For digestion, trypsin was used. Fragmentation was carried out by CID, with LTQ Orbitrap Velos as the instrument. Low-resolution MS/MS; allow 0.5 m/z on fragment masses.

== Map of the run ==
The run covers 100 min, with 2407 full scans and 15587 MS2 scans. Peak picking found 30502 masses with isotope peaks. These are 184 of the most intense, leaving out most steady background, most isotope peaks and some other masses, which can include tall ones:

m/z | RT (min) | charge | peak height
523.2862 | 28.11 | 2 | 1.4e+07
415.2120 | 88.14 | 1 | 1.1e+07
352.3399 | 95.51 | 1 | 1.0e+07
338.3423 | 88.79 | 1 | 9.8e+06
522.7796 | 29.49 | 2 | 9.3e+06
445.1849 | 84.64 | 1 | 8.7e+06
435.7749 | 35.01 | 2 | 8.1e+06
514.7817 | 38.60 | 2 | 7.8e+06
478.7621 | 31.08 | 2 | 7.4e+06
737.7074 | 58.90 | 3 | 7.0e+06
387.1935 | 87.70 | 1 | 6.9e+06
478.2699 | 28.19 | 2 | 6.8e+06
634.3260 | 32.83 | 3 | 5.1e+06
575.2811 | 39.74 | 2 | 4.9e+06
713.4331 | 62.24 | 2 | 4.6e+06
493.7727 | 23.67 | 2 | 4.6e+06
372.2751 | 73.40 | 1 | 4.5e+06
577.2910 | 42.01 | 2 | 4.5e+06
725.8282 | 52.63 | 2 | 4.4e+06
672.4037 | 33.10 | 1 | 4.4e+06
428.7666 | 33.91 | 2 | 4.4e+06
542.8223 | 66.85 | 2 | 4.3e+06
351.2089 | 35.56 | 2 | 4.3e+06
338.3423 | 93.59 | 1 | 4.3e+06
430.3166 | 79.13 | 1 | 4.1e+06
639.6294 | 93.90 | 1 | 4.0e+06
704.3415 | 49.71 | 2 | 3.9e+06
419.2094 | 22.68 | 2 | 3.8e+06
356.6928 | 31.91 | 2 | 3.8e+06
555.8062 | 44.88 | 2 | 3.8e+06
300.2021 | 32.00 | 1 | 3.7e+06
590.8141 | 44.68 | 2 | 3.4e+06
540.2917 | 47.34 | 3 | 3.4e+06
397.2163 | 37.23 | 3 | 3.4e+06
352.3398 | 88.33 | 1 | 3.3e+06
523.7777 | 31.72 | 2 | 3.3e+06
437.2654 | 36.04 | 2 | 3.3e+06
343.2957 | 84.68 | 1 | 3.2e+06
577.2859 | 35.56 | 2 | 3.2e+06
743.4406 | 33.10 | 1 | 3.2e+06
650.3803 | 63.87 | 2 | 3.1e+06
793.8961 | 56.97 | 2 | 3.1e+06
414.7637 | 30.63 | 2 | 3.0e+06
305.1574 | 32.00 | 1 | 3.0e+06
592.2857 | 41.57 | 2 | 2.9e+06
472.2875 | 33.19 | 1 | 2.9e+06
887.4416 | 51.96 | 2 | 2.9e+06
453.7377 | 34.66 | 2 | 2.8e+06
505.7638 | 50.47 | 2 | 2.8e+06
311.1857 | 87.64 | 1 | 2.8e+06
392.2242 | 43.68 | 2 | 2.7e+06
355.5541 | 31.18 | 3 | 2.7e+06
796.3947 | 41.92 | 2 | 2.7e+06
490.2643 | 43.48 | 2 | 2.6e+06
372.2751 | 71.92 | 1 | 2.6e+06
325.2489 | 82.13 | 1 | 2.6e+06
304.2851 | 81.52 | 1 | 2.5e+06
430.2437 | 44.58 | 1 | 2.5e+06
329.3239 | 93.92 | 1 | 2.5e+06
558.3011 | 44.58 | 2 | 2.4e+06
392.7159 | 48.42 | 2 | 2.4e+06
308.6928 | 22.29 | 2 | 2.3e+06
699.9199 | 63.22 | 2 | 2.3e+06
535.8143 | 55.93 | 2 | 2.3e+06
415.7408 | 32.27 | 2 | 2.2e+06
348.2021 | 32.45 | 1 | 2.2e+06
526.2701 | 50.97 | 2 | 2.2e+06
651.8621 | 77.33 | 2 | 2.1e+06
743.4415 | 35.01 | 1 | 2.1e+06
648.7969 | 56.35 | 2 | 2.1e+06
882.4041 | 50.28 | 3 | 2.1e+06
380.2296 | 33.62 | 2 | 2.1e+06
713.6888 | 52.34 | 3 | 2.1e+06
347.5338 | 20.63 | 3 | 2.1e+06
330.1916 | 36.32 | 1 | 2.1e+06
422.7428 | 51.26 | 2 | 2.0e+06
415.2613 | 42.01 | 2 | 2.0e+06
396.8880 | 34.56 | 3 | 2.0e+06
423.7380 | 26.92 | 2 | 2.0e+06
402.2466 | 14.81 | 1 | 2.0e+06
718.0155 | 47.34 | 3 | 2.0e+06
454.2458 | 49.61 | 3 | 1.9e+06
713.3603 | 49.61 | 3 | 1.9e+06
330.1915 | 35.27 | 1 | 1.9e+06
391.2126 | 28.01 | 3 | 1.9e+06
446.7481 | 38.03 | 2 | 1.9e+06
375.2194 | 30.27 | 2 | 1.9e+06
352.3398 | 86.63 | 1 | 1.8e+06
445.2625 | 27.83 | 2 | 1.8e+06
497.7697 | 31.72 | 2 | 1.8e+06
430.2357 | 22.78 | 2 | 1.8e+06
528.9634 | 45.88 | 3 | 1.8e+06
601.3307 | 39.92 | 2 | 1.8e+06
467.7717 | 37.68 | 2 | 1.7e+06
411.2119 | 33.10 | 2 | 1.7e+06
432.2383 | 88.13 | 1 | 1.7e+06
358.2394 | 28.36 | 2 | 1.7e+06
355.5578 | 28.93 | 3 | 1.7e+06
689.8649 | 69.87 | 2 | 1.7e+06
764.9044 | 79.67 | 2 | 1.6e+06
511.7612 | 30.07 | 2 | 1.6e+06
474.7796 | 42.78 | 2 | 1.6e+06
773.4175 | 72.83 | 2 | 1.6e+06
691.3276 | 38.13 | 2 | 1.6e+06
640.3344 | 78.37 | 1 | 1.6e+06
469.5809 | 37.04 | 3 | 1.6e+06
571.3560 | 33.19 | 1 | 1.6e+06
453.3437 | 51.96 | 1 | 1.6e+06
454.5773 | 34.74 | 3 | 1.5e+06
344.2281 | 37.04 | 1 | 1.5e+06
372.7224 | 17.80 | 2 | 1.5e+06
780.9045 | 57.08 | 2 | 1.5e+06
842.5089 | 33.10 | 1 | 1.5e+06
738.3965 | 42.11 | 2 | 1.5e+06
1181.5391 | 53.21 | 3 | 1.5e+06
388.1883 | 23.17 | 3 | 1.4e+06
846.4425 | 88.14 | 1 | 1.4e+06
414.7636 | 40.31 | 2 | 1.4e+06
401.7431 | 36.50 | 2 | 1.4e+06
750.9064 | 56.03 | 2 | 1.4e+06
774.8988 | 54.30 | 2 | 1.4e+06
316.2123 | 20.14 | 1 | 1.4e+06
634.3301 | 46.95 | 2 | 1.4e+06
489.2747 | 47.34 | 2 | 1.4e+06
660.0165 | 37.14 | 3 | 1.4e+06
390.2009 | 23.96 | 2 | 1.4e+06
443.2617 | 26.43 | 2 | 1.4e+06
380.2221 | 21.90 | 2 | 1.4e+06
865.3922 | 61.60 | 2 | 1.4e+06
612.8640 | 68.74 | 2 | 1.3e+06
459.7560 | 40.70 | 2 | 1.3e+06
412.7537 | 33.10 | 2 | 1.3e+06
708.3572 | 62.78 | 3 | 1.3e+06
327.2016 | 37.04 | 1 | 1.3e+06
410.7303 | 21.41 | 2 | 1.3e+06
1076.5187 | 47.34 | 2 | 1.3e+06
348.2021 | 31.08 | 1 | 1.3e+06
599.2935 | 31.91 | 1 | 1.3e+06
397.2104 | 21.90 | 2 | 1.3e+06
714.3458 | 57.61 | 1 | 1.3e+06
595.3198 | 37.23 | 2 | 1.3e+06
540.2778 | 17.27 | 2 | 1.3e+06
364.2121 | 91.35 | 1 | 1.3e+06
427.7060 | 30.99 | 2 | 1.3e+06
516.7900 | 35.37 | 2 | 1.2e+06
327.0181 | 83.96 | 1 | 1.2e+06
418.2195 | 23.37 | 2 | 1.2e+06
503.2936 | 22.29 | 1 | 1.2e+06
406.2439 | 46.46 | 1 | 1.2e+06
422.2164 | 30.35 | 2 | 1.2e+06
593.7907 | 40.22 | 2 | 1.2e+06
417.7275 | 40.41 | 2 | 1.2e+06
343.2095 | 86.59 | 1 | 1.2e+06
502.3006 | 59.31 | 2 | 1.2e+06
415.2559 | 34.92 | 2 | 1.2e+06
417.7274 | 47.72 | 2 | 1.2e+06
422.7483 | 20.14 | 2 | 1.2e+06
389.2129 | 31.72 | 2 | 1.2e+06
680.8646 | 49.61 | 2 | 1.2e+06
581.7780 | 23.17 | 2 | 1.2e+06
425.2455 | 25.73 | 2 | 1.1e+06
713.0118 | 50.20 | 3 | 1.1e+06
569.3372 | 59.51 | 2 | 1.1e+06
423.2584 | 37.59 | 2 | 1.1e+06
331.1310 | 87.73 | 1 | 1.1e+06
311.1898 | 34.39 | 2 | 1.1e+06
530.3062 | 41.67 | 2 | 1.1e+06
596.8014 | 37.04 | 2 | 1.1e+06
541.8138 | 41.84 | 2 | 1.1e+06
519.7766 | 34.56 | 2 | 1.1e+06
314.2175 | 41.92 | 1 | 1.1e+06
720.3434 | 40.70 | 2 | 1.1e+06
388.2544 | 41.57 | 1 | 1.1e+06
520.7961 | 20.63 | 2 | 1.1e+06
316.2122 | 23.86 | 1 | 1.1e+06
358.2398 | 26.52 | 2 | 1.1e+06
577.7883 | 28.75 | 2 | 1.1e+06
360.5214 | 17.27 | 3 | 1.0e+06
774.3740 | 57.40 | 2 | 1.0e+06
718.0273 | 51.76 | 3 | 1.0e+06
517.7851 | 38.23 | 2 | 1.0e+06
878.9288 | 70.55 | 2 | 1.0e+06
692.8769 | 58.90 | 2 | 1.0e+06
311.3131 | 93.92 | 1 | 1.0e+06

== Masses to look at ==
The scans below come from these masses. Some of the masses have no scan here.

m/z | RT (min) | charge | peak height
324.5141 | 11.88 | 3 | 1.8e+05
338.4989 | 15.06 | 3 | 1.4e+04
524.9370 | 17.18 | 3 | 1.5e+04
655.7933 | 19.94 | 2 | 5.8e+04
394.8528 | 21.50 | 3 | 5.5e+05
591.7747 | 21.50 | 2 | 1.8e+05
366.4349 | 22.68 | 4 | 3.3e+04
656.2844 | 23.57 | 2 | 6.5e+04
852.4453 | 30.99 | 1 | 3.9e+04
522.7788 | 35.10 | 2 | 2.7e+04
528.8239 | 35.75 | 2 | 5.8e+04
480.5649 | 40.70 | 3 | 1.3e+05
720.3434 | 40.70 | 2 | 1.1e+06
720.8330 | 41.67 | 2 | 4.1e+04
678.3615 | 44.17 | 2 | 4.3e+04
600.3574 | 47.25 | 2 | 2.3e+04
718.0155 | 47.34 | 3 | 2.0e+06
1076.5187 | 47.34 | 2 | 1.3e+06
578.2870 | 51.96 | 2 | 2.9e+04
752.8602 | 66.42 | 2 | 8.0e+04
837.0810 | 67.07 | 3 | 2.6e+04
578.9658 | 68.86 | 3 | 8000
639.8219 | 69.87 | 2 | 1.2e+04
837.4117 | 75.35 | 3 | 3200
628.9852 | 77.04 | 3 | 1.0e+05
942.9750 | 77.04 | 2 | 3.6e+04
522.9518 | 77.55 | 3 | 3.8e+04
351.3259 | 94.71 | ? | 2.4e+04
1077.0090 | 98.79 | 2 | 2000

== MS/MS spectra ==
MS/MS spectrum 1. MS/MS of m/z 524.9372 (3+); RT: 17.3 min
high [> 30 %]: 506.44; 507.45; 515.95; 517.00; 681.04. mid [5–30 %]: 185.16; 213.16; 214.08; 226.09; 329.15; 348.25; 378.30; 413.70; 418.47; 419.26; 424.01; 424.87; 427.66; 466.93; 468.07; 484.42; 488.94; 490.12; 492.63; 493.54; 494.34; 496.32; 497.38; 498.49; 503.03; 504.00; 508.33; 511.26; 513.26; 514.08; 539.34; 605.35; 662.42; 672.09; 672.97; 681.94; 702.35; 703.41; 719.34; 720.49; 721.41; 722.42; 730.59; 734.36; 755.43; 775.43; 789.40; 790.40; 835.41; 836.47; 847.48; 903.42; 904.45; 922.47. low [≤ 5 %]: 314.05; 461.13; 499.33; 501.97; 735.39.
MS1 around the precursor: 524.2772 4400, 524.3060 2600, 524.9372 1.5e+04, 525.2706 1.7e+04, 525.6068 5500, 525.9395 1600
Fragment matches:
605.35  y5
662.42  y6
719.34  y7
681.04  y12++
730.59  y13++
213.16  b2
497.38  b4
755.43  b6
702.35  y7-NH3
721.41  y13-H2O++
836.47  b7-H2O
185.16  a2
703.41  y7-NH3 isotope
720.49  y7 isotope
Peptide call: IVQREEVGGQSNEK
Conf.: 99%
Could also be: -

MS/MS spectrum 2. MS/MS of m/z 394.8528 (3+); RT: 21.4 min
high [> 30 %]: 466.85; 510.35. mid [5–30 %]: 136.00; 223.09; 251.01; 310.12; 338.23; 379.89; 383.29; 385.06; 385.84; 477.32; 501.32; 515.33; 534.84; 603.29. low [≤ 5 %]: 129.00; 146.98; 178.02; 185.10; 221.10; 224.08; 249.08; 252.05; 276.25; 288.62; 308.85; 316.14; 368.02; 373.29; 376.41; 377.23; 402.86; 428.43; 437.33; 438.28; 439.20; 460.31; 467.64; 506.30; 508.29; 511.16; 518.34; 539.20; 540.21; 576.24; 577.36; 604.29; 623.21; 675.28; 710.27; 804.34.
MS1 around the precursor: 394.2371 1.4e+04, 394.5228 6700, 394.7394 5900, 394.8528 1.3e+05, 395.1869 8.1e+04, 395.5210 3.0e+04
Fragment matches:
310.12  y2
576.24  y4
338.23  y5++
466.85  y8++
510.35  y9++
251.01  b2
437.33  b8++
501.32  y9-H2O++
223.09  a2
136.00  immonium Y
Peptide call: YSGAEVHEYK
Conf.: 99%
Could also be: -

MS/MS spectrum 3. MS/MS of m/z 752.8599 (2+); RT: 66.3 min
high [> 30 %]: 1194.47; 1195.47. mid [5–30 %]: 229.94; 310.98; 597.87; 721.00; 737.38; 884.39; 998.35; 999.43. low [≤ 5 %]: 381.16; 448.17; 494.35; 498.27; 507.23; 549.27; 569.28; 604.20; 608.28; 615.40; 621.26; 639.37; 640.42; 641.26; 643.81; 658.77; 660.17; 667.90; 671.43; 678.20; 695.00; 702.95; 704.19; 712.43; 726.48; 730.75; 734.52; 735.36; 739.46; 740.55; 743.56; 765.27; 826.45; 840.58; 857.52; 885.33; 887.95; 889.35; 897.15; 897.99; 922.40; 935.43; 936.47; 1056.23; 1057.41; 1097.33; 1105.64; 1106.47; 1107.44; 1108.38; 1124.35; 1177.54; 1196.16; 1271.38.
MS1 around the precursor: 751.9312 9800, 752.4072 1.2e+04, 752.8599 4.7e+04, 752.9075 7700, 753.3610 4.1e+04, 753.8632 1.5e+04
Fragment matches:
381.16  y3
608.28  y5
737.38  y6
884.39  y7
998.35  y8
1194.47  y10
597.87  y10++
671.43  y11++
310.98  b2
507.23  b4
897.15  b7
604.20  b5-NH3
885.33  y7 isotope
999.43  y8 isotope
1195.47  y10 isotope
Peptide call: YM(+15.99)PVNFENIFSK
Conf.: 99%
Could also be: -

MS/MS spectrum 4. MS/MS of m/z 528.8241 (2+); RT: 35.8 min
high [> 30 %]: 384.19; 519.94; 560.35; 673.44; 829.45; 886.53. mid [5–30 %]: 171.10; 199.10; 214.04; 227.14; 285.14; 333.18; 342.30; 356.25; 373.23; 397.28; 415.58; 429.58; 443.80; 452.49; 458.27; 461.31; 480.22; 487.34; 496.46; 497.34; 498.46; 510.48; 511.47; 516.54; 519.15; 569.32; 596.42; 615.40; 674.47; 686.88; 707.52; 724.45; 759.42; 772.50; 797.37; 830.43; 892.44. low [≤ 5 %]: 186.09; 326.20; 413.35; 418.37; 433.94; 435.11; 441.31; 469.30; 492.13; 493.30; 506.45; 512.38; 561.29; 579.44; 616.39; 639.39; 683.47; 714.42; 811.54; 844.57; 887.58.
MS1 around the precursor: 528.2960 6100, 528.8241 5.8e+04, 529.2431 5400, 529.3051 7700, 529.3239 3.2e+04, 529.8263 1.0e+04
Fragment matches:
333.18  y3
461.31  y4
560.35  y5
673.44  y6
772.50  y7
886.53  y8
443.80  y8++
493.30  y9++
171.10  b2
285.14  b3
384.19  b4
497.34  b5
596.42  b6
724.45  b7
811.54  b8
480.22  b5-NH3
579.44  b6-NH3
892.44  b9-H2O
356.25  a4
469.30  a5
519.94  precursor-H2O++
498.46  b5 isotope
561.29  y5 isotope
674.47  y6 isotope
887.58  y8 isotope
Peptide call: AVNVIVQSVK
Conf.: 99%
Could also be: -

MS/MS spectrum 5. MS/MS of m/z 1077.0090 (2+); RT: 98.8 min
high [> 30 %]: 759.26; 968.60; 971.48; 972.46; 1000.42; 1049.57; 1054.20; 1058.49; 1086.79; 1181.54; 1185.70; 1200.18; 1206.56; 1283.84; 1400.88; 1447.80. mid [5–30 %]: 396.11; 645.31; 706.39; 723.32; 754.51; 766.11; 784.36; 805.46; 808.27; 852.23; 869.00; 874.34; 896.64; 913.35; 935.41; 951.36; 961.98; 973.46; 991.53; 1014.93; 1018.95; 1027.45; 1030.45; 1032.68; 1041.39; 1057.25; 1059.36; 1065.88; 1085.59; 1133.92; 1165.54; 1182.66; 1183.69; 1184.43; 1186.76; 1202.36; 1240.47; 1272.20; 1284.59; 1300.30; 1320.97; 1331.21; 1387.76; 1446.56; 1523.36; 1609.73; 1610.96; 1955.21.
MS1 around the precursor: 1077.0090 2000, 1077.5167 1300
Fragment matches:
645.31  y5
759.26  y6
874.34  y7
971.48  y8
1086.79  y9
1185.70  y10
1447.80  y12
1610.96  y13
706.39  b7
968.60  b9
1049.57  b10-H2O
1165.54  b11-NH3
972.46  y8 isotope
1186.76  y10 isotope
Peptide call: VPSGTTYYVVN(+0.98)PDNNENLR
Conf.: 95%
Could also be: -

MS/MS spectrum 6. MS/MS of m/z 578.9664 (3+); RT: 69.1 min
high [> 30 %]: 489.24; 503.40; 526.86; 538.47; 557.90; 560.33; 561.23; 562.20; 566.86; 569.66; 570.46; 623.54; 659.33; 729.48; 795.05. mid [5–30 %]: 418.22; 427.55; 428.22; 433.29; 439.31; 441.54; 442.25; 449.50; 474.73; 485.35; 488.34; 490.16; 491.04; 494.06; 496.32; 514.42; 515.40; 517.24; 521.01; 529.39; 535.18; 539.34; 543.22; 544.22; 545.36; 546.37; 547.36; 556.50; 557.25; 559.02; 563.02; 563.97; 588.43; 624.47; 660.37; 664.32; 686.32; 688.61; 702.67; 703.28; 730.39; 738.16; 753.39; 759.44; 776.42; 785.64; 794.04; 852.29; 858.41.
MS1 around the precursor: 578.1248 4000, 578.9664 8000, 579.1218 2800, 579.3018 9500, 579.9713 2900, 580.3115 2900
Fragment matches:
418.22  y4
489.24  y5
560.33  y6
659.33  y7
439.31  y9++
858.41  b8
503.40  b9++
588.43  b11++
795.05  b16++
729.48  b15-H2O++ or b7
490.16  y5 isotope
Peptide call: ETQGEALEFAVAASALK
Conf.: 99%
Could also be: -

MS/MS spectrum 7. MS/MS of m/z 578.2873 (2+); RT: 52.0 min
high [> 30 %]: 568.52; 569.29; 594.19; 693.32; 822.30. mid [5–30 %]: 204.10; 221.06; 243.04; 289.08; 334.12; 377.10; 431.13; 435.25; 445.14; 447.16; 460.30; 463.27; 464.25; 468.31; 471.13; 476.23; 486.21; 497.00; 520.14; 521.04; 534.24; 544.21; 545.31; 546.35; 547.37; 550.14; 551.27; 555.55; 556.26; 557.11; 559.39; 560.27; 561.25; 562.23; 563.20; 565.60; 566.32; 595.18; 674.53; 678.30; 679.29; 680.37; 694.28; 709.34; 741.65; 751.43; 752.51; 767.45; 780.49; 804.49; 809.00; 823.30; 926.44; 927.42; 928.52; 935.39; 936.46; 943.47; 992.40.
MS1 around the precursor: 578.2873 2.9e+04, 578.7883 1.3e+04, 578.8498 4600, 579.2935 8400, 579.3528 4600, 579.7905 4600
Fragment matches:
204.10  y2
447.16  y4
594.19  y5
693.32  y6
822.30  y7
935.39  y8
468.31  y8++
992.40  y9
221.06  b2
334.12  b3
463.27  b4
562.23  b5
709.34  b6
445.14  b4-H2O
544.21  b5-H2O
435.25  a4
534.24  a5
464.25  b4 isotope
563.20  b5 isotope
595.18  y5 isotope
694.28  y6 isotope
936.46  y8 isotope
Peptide call: YGIEVFNEGK
Conf.: 99%
Could also be: -

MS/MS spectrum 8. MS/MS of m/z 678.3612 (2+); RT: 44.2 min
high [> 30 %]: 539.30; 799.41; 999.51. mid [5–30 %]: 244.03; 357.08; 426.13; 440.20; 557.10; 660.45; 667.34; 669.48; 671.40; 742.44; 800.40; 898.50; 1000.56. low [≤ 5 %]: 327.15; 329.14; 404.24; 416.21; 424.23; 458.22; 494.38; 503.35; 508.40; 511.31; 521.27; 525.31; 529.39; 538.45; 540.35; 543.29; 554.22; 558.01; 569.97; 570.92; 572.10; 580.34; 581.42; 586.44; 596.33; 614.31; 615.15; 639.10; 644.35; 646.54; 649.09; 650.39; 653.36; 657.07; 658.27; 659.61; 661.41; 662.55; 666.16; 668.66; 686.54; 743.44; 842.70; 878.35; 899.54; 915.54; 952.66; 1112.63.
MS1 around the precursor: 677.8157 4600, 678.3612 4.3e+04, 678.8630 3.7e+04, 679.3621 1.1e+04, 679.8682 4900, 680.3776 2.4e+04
Fragment matches:
671.40  y7
742.44  y8
799.41  y9
898.50  y10
999.51  y11
244.03  b3
357.08  b4
458.22  b5
614.31  b7
653.36  y7-H2O
440.20  b5-H2O
539.30  b6-H2O
596.33  b7-H2O
667.34  b8-H2O
329.14  a4
557.10  y12++ or b6
669.48  precursor-H2O++
540.35  b6-H2O isotope
615.15  b7 isotope
743.44  y8 isotope
800.40  y9 isotope
899.54  y10 isotope
1000.56  y11 isotope
Peptide call: DGAITVGAPAVEGAK
Conf.: 99%
Could also be: -

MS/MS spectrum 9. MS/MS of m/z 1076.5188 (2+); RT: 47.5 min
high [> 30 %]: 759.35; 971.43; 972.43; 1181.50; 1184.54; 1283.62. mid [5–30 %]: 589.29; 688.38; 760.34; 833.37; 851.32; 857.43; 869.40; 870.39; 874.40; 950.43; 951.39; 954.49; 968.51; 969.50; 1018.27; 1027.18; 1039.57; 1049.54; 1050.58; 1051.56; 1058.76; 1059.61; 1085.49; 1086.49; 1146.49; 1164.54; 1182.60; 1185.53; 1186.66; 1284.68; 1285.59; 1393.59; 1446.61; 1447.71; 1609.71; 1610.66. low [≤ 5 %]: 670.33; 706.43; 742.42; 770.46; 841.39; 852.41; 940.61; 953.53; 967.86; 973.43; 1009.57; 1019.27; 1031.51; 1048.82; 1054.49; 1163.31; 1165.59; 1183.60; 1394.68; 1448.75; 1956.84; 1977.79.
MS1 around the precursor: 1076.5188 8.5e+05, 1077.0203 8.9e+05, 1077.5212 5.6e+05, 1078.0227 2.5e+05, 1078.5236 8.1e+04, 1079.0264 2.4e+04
Compared with scan 5, this peptide measures about 0.98 Da lighter. Shared peaks include that scan's b7, b9, y6, y7 and y8.
Fragment matches:
759.35  y6
874.40  y7
971.43  y8
1085.49  y9
1184.54  y10
1283.62  y11
1446.61  y12
1609.71  y13
1027.18  y18++
706.43  b7
869.40  b8
968.51  b9
1181.50  b11
1393.59  b13
1977.79  b18
742.42  y6-NH3
857.43  y7-NH3
953.53  y8-H2O
954.49  y8-NH3
688.38  b7-H2O
851.32  b8-H2O
950.43  b9-H2O
1049.54  b10-H2O
1164.54  b11-NH3
841.39  a8
1039.57  a10
760.34  y6 isotope
870.39  b8 isotope
951.39  b9-H2O isotope
969.50  b9 isotope
972.43  y8 isotope
1050.58  b10-H2O isotope
1086.49  y9 isotope
1165.59  b11-NH3 isotope
1182.60  b11 isotope
1185.53  y10 isotope
1284.68  y11 isotope
1394.68  b13 isotope
1447.71  y12 isotope
1610.66  y13 isotope
Peptide call: VPSGTTYYVVNPDNNENLR
Conf.: 99%
Could also be: -

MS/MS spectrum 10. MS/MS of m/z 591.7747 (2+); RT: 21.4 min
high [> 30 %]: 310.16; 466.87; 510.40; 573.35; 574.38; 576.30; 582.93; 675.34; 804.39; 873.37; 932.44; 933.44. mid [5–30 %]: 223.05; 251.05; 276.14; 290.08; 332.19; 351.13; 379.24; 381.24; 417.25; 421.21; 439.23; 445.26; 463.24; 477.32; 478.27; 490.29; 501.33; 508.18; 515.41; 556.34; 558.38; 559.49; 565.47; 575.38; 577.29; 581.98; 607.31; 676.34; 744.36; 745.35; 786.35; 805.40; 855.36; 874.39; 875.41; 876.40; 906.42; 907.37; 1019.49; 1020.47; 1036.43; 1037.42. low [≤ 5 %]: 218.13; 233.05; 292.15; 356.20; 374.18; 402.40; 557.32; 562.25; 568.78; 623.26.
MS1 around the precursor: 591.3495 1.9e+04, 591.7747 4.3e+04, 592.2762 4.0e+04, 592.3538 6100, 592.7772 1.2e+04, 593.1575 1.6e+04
Same neutral mass as scan 2, at another charge and at about the same time. Recurring here: scan 2's b2, y2, y4, y8++ and y9++.
Fragment matches:
310.16  y2
439.23  y3
576.30  y4
675.34  y5
804.39  y6
875.41  y7
932.44  y8
466.87  y8++
1019.49  y9
510.40  y9++
251.05  b2
379.24  b4
508.18  b5
607.31  b6
744.36  b7
873.37  b8
1036.43  b9
292.15  y2-H2O
421.21  y3-H2O
786.35  y6-H2O
501.33  y9-H2O++
233.05  b2-H2O
290.08  b3-H2O
490.29  b5-H2O
855.36  b8-H2O
223.05  a2
351.13  a4
582.93  precursor-H2O++
577.29  y4 isotope
676.34  y5 isotope
745.35  b7 isotope
805.40  y6 isotope
874.39  b8 isotope
876.40  y7 isotope
933.44  y8 isotope
1020.47  y9 isotope
1037.42  b9 isotope
Peptide call: YSGAEVHEYK
Conf.: 99%
Could also be: -

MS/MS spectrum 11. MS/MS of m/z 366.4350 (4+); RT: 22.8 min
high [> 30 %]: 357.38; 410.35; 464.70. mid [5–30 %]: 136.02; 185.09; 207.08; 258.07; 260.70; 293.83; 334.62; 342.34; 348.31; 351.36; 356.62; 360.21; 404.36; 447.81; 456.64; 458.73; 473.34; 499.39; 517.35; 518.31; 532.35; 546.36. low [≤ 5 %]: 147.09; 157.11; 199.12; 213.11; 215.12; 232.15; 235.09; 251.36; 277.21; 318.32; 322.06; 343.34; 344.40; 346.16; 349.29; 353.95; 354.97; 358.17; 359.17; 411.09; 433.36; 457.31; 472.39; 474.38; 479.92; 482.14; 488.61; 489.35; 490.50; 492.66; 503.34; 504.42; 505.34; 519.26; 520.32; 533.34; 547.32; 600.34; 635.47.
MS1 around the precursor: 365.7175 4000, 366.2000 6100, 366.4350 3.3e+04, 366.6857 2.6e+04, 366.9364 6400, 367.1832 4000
Fragment matches: none made
Peptide call: unassigned

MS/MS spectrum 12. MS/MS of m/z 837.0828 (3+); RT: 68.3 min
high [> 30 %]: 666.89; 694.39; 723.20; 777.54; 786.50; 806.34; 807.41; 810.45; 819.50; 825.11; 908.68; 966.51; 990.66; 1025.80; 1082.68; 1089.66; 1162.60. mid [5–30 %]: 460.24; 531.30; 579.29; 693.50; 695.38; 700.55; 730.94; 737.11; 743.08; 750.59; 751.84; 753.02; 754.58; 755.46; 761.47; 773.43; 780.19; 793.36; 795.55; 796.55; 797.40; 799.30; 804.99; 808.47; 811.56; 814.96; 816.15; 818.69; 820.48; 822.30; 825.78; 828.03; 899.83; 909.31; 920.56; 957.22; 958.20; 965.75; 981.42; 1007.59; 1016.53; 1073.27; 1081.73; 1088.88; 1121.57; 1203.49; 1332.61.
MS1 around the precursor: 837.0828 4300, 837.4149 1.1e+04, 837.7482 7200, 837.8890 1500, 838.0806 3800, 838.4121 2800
Fragment matches:
460.24  y4
531.30  y5
694.39  y6
807.41  y7
920.56  y8
1007.59  y9
1121.57  y10
1162.60  y20++
799.30  y21+++
579.29  b5
1203.49  b10
751.84  b13++
795.55  b14++
908.68  b16++
1025.80  b18++
743.08  b13-H2O++
786.50  b14-H2O++
1016.53  b18-H2O++
695.38  y6 isotope
808.47  y7 isotope
Peptide call: NAM(+15.99)FVPHYNLNANSIIYALN(+0.98)GR
Conf.: 90%
Could also be: -

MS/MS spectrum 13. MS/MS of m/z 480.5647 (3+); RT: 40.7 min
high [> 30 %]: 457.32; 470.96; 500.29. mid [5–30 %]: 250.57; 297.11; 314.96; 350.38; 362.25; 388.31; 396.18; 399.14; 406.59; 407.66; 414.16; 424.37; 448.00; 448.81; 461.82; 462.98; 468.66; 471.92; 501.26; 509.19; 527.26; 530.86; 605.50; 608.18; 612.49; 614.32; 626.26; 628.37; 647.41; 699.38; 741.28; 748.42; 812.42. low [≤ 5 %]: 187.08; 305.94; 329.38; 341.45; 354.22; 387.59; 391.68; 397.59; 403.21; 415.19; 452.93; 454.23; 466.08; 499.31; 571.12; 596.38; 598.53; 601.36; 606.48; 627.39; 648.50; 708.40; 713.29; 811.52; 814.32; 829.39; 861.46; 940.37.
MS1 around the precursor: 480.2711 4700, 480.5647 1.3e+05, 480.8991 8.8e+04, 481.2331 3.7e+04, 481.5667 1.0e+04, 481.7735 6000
Fragment matches:
403.21  y3
500.29  y4
250.57  y4++
628.37  y5
314.96  y5++
699.38  y6
350.38  y6++
814.32  y7
407.66  y7++
457.32  y8++
530.86  y9++
612.49  y10++
527.26  b4
626.26  b5
741.28  b6
812.42  b7
406.59  b7++
940.37  b8
470.96  b8++
509.19  b4-H2O
461.82  b8-H2O++
501.26  y4 isotope
627.39  b5 isotope
Peptide call: ESYFVDAQPQQK
Conf.: 99%
Could also be: -

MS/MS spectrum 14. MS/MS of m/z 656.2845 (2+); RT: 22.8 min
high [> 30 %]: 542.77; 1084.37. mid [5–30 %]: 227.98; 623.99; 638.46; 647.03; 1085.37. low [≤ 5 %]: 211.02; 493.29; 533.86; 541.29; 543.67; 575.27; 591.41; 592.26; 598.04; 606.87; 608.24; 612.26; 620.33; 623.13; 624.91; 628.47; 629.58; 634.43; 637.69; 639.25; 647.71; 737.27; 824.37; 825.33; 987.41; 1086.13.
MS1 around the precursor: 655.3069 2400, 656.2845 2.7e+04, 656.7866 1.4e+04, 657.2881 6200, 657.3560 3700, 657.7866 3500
Fragment matches:
824.37  y7
1084.37  y9
542.77  y9++
606.87  y10++
227.98  b2
575.27  b5
533.86  y9-H2O++
211.02  b2-NH3
647.03  precursor-H2O++
825.33  y7 isotope
1085.37  y9 isotope
Peptide call: VQPYSEN(+0.98)GM(+15.99)NR
Conf.: 95%
Could also be: -

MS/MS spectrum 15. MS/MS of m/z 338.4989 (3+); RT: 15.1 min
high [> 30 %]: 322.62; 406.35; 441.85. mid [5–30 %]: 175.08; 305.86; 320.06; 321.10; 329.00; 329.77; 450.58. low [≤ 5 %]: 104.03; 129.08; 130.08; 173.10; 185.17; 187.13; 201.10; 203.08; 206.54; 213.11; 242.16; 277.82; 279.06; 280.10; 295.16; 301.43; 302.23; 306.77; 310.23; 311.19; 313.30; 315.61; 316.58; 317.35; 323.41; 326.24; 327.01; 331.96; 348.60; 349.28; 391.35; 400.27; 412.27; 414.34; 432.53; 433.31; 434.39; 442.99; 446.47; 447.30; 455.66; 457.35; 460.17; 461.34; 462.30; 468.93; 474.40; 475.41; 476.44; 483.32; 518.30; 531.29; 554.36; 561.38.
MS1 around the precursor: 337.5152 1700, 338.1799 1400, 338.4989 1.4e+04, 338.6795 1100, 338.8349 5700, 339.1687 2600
Fragment matches:
412.27  y4
483.32  y5
242.16  y5++
554.36  y6
277.82  y6++
406.35  y9++
441.85  y10++
203.08  b2
460.17  b5
531.29  b6
175.08  a2
Peptide call: MADAAAAAGHK
Conf.: 99%
Could also be: -

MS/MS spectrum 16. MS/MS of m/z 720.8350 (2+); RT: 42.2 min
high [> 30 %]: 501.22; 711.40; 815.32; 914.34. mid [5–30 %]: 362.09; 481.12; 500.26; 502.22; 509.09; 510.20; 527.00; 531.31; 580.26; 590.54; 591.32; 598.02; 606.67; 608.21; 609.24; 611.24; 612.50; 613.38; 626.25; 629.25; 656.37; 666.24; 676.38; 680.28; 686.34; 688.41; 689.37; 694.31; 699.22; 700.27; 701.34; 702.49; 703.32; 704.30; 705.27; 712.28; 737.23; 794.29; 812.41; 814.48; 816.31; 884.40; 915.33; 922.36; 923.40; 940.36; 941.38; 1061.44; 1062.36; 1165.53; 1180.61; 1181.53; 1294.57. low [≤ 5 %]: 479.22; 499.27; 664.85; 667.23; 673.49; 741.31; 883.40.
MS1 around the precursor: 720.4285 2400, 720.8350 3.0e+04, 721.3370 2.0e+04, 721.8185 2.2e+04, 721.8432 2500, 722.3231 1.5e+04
Compared with scan 13, the neutral mass is about 0.98 Da heavier. Recurring here: that scan's b5, b6, b7, b8 and y9++.
Fragment matches:
501.22  y4
629.25  y5
700.27  y6
815.32  y7
914.34  y8
1061.44  y9
531.31  y9++
656.37  y11++
626.25  b5
741.31  b6
812.41  b7
940.36  b8
1165.53  b10
611.24  y5-H2O
362.09  b3-H2O
509.09  b4-H2O
608.21  b5-H2O
794.29  b7-H2O
922.36  b8-H2O
499.27  a4
711.40  precursor-H2O++
502.22  y4 isotope
510.20  b4-H2O isotope
701.34  y6 isotope
816.31  y7 isotope
915.33  y8 isotope
941.38  b8 isotope
1062.36  y9 isotope
Peptide call: ESYFVDAQPQQ(+0.98)K
Conf.: 75%
Could also be: ESYFVDAQPQ(+0.98)QK (prob. 20%)
These differ only in where the modification sits.

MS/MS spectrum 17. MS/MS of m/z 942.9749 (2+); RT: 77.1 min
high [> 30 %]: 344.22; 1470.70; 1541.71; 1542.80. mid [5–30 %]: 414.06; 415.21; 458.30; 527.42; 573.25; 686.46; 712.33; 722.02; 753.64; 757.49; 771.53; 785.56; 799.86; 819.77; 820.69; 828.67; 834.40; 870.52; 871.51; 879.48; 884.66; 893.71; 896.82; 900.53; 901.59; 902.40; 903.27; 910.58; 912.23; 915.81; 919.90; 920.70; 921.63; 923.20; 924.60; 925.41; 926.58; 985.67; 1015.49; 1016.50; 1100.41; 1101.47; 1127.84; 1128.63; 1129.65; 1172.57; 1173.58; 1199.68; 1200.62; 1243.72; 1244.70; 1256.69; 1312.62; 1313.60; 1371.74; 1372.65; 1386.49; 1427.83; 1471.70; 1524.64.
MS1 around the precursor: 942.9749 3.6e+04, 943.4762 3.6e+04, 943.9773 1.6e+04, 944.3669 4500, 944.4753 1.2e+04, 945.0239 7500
Fragment matches:
344.22  y3
415.21  y4
757.49  y7
870.52  y8
985.67  y9
1199.68  y11
1312.62  y12
1427.83  y13
1542.80  y14
458.30  b4
573.25  b5
686.46  b6
785.56  b7
900.53  b8
1015.49  b9
1128.63  b10
1256.69  b11
1371.74  b12
1470.70  b13
1541.71  b14
884.66  b16++
871.51  y8 isotope
901.59  b8 isotope
1016.50  b9 isotope
1129.65  b10 isotope
1313.60  y12 isotope
1372.65  b12 isotope
1471.70  b13 isotope
Peptide call: KDVDDLVDDIKDVAPEV
Conf.: 99%
Could also be: -

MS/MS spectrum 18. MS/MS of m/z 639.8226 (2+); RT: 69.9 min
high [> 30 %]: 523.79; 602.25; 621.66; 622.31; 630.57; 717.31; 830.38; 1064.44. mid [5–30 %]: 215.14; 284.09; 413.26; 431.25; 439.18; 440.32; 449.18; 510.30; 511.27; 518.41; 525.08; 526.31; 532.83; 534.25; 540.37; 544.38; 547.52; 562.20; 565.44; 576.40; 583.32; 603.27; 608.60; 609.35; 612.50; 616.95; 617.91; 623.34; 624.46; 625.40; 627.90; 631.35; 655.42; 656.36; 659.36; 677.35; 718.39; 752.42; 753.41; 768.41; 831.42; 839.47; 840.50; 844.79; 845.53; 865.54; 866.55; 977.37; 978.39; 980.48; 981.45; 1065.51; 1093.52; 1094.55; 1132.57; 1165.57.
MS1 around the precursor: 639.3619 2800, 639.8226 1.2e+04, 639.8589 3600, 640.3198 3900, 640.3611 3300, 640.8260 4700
Fragment matches:
602.25  y5
717.31  y6
830.38  y7
977.37  y8
1064.44  y9
532.83  y9++
1165.57  y10
583.32  y10++
215.14  b2
449.18  b4
562.20  b5
677.35  b6
1132.57  b10
523.79  y9-H2O++
284.09  b3-H2O
431.25  b4-H2O
544.38  b5-H2O
659.36  b6-H2O
534.25  a5
630.57  precursor-H2O++
603.27  y5 isotope
718.39  y6 isotope
831.42  y7 isotope
978.39  y8 isotope
1065.51  y9 isotope
Peptide call: ITSFLDPDGWK
Conf.: 95%
Could also be: -

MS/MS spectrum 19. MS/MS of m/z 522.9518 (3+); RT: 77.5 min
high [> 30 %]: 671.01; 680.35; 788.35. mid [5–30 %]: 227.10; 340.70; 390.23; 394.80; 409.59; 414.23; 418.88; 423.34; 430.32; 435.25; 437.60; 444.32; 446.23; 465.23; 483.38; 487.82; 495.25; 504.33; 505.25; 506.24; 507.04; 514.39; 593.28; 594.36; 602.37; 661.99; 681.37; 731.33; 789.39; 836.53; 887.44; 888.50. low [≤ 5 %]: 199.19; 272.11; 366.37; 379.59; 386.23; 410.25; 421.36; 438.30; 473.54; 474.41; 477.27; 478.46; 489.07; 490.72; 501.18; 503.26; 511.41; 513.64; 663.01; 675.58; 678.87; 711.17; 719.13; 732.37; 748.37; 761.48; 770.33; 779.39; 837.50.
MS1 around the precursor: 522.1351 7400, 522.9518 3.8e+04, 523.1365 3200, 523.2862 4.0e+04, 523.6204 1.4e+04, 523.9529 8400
Fragment matches:
446.23  y4
593.28  y5
680.35  y6
340.70  y6++
779.39  y7
390.23  y7++
836.53  y8
418.88  y8++
483.38  y9++
671.01  y12++
227.10  b2
503.26  b4
602.37  b5
731.33  b6
788.35  b7
394.80  b7++
887.44  b8
444.32  b8++
487.82  b9++
661.99  y12-H2O++
770.33  b7-H2O
199.19  a2
594.36  y5 isotope
681.37  y6 isotope
732.37  b6 isotope
789.39  b7 isotope
837.50  y8 isotope
888.50  b8 isotope
Peptide call: ILFEVEGVSFDIAK
Conf.: 99%
Could also be: -

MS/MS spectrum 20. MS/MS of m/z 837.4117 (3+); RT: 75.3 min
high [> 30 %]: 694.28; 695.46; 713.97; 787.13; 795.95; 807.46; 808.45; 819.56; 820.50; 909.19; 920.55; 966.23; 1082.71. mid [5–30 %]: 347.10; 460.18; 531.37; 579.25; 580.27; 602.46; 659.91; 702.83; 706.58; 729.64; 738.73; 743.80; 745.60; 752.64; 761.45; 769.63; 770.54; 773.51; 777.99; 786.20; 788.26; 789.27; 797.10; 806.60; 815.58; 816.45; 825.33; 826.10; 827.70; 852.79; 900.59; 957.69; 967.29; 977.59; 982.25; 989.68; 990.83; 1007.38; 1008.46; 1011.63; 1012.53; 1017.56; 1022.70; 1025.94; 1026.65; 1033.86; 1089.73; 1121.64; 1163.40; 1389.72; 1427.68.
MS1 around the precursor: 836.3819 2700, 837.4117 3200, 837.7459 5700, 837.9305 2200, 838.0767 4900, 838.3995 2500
Fragment matches:
347.10  y3
460.18  y4
531.37  y5
694.28  y6
807.46  y7
920.55  y8
1121.64  y10
966.23  y17++
1089.73  y19++
1163.40  y20++
579.25  b5
659.91  b11++
1389.72  b12
752.64  b13++
795.95  b14++
852.79  b15++
909.19  b16++
990.83  b17++
1025.94  b18++
1082.71  b19++
787.13  b14-H2O++
808.45  y7 isotope
Peptide call: NAM(+15.99)FVPHYN(+0.98)LNANSIIYALN(+0.98)GR
Conf.: 35%
Could also be: NAM(+15.99)FVPHYNLN(+0.98)ANSIIYALN(+0.98)GR (prob. 35%); N(+0.98)AM(+15.99)FVPHYNLNANSIIYALN(+0.98)GR (prob. 15%)
These differ only in where the modification sits.

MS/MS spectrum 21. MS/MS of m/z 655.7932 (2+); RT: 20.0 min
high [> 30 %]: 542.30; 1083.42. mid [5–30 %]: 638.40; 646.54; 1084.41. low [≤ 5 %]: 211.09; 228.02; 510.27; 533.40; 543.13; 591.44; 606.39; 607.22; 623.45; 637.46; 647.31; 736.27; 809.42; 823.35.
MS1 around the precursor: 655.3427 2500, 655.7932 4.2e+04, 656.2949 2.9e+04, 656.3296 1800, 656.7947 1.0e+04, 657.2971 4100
Fragment matches:
823.35  y7
1083.42  y9
542.30  y9++
228.02  b2
533.40  y9-H2O++
211.09  b2-NH3
1084.41  y9 isotope
Peptide call: VQPYSENGM(+15.99)NR
Conf.: 99%
Could also be: -

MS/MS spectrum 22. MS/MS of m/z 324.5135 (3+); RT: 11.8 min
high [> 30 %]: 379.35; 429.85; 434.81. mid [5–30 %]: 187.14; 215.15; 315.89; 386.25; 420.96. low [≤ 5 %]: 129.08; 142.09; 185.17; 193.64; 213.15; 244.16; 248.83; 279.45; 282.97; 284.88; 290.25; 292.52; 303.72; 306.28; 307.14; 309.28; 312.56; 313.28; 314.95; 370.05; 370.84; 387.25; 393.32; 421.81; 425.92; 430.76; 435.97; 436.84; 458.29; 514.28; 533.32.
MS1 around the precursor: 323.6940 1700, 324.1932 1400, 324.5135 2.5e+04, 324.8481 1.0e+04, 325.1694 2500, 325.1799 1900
Fragment matches:
386.25  y3
514.28  y4
379.35  y6++
429.85  y7++
215.15  b2
458.29  b4
187.14  a2
387.25  y3 isotope
Peptide call: ITDKQPNR
Conf.: 75%
Could also be: -

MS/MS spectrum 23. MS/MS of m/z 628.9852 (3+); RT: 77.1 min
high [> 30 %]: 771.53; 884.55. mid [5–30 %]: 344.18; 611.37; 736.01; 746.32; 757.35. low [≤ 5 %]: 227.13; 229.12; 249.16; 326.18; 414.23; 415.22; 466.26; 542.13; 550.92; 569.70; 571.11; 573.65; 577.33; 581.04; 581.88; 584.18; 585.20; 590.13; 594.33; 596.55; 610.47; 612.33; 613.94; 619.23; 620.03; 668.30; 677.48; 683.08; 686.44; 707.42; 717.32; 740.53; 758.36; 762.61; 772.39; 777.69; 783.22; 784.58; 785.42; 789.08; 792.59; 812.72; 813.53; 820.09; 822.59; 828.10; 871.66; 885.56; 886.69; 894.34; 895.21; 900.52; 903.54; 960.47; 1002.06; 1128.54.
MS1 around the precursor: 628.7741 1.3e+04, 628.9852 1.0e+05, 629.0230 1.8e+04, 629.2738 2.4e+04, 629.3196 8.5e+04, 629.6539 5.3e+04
Same neutral mass as scan 17, at another charge and at about the same time. The peaks in common include that scan's b7, b10, b16++, y3, y4 and y7.
Fragment matches:
344.18  y3
415.22  y4
757.35  y7
785.42  b7
1128.54  b10
736.01  b13++
771.53  b14++
820.09  b15++
884.55  b16++
611.37  y6-H2O
227.13  b2-NH3
612.33  y6-H2O isotope
758.36  y7 isotope
Peptide call: KDVDDLVDDIKDVAPEV
Conf.: 98%
Could also be: -

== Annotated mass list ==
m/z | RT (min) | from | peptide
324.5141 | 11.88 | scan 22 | ITDKQPNR (uncertain)
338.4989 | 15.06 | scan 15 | MADAAAAAGHK
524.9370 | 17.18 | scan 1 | IVQREEVGGQSNEK
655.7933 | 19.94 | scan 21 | VQPYSENGM(+15.99)NR
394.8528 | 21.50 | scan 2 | YSGAEVHEYK
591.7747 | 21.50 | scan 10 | YSGAEVHEYK
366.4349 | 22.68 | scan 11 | no label
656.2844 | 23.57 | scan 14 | VQPYSEN(+0.98)GM(+15.99)NR
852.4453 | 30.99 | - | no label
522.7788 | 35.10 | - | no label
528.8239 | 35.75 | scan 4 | AVNVIVQSVK
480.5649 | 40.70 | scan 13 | ESYFVDAQPQQK
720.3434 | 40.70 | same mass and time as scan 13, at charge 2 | ESYFVDAQPQQK
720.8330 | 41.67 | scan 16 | ESYFVDAQPQQ(+0.98)K (site uncertain)
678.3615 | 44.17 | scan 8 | DGAITVGAPAVEGAK
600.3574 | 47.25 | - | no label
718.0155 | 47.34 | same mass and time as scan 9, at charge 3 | VPSGTTYYVVNPDNNENLR
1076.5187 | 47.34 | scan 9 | VPSGTTYYVVNPDNNENLR
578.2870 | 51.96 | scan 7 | YGIEVFNEGK
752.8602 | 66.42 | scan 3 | YM(+15.99)PVNFENIFSK
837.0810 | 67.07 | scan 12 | NAM(+15.99)FVPHYNLNANSIIYALN(+0.98)GR
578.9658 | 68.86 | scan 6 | ETQGEALEFAVAASALK
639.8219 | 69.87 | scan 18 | ITSFLDPDGWK
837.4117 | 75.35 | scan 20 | NAM(+15.99)FVPHYN(+0.98)LNANSIIYALN(+0.98)GR (site uncertain)
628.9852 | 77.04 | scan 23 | KDVDDLVDDIKDVAPEV
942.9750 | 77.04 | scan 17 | KDVDDLVDDIKDVAPEV
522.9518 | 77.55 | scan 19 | ILFEVEGVSFDIAK
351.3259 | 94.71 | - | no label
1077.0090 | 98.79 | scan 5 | VPSGTTYYVVN(+0.98)PDNNENLR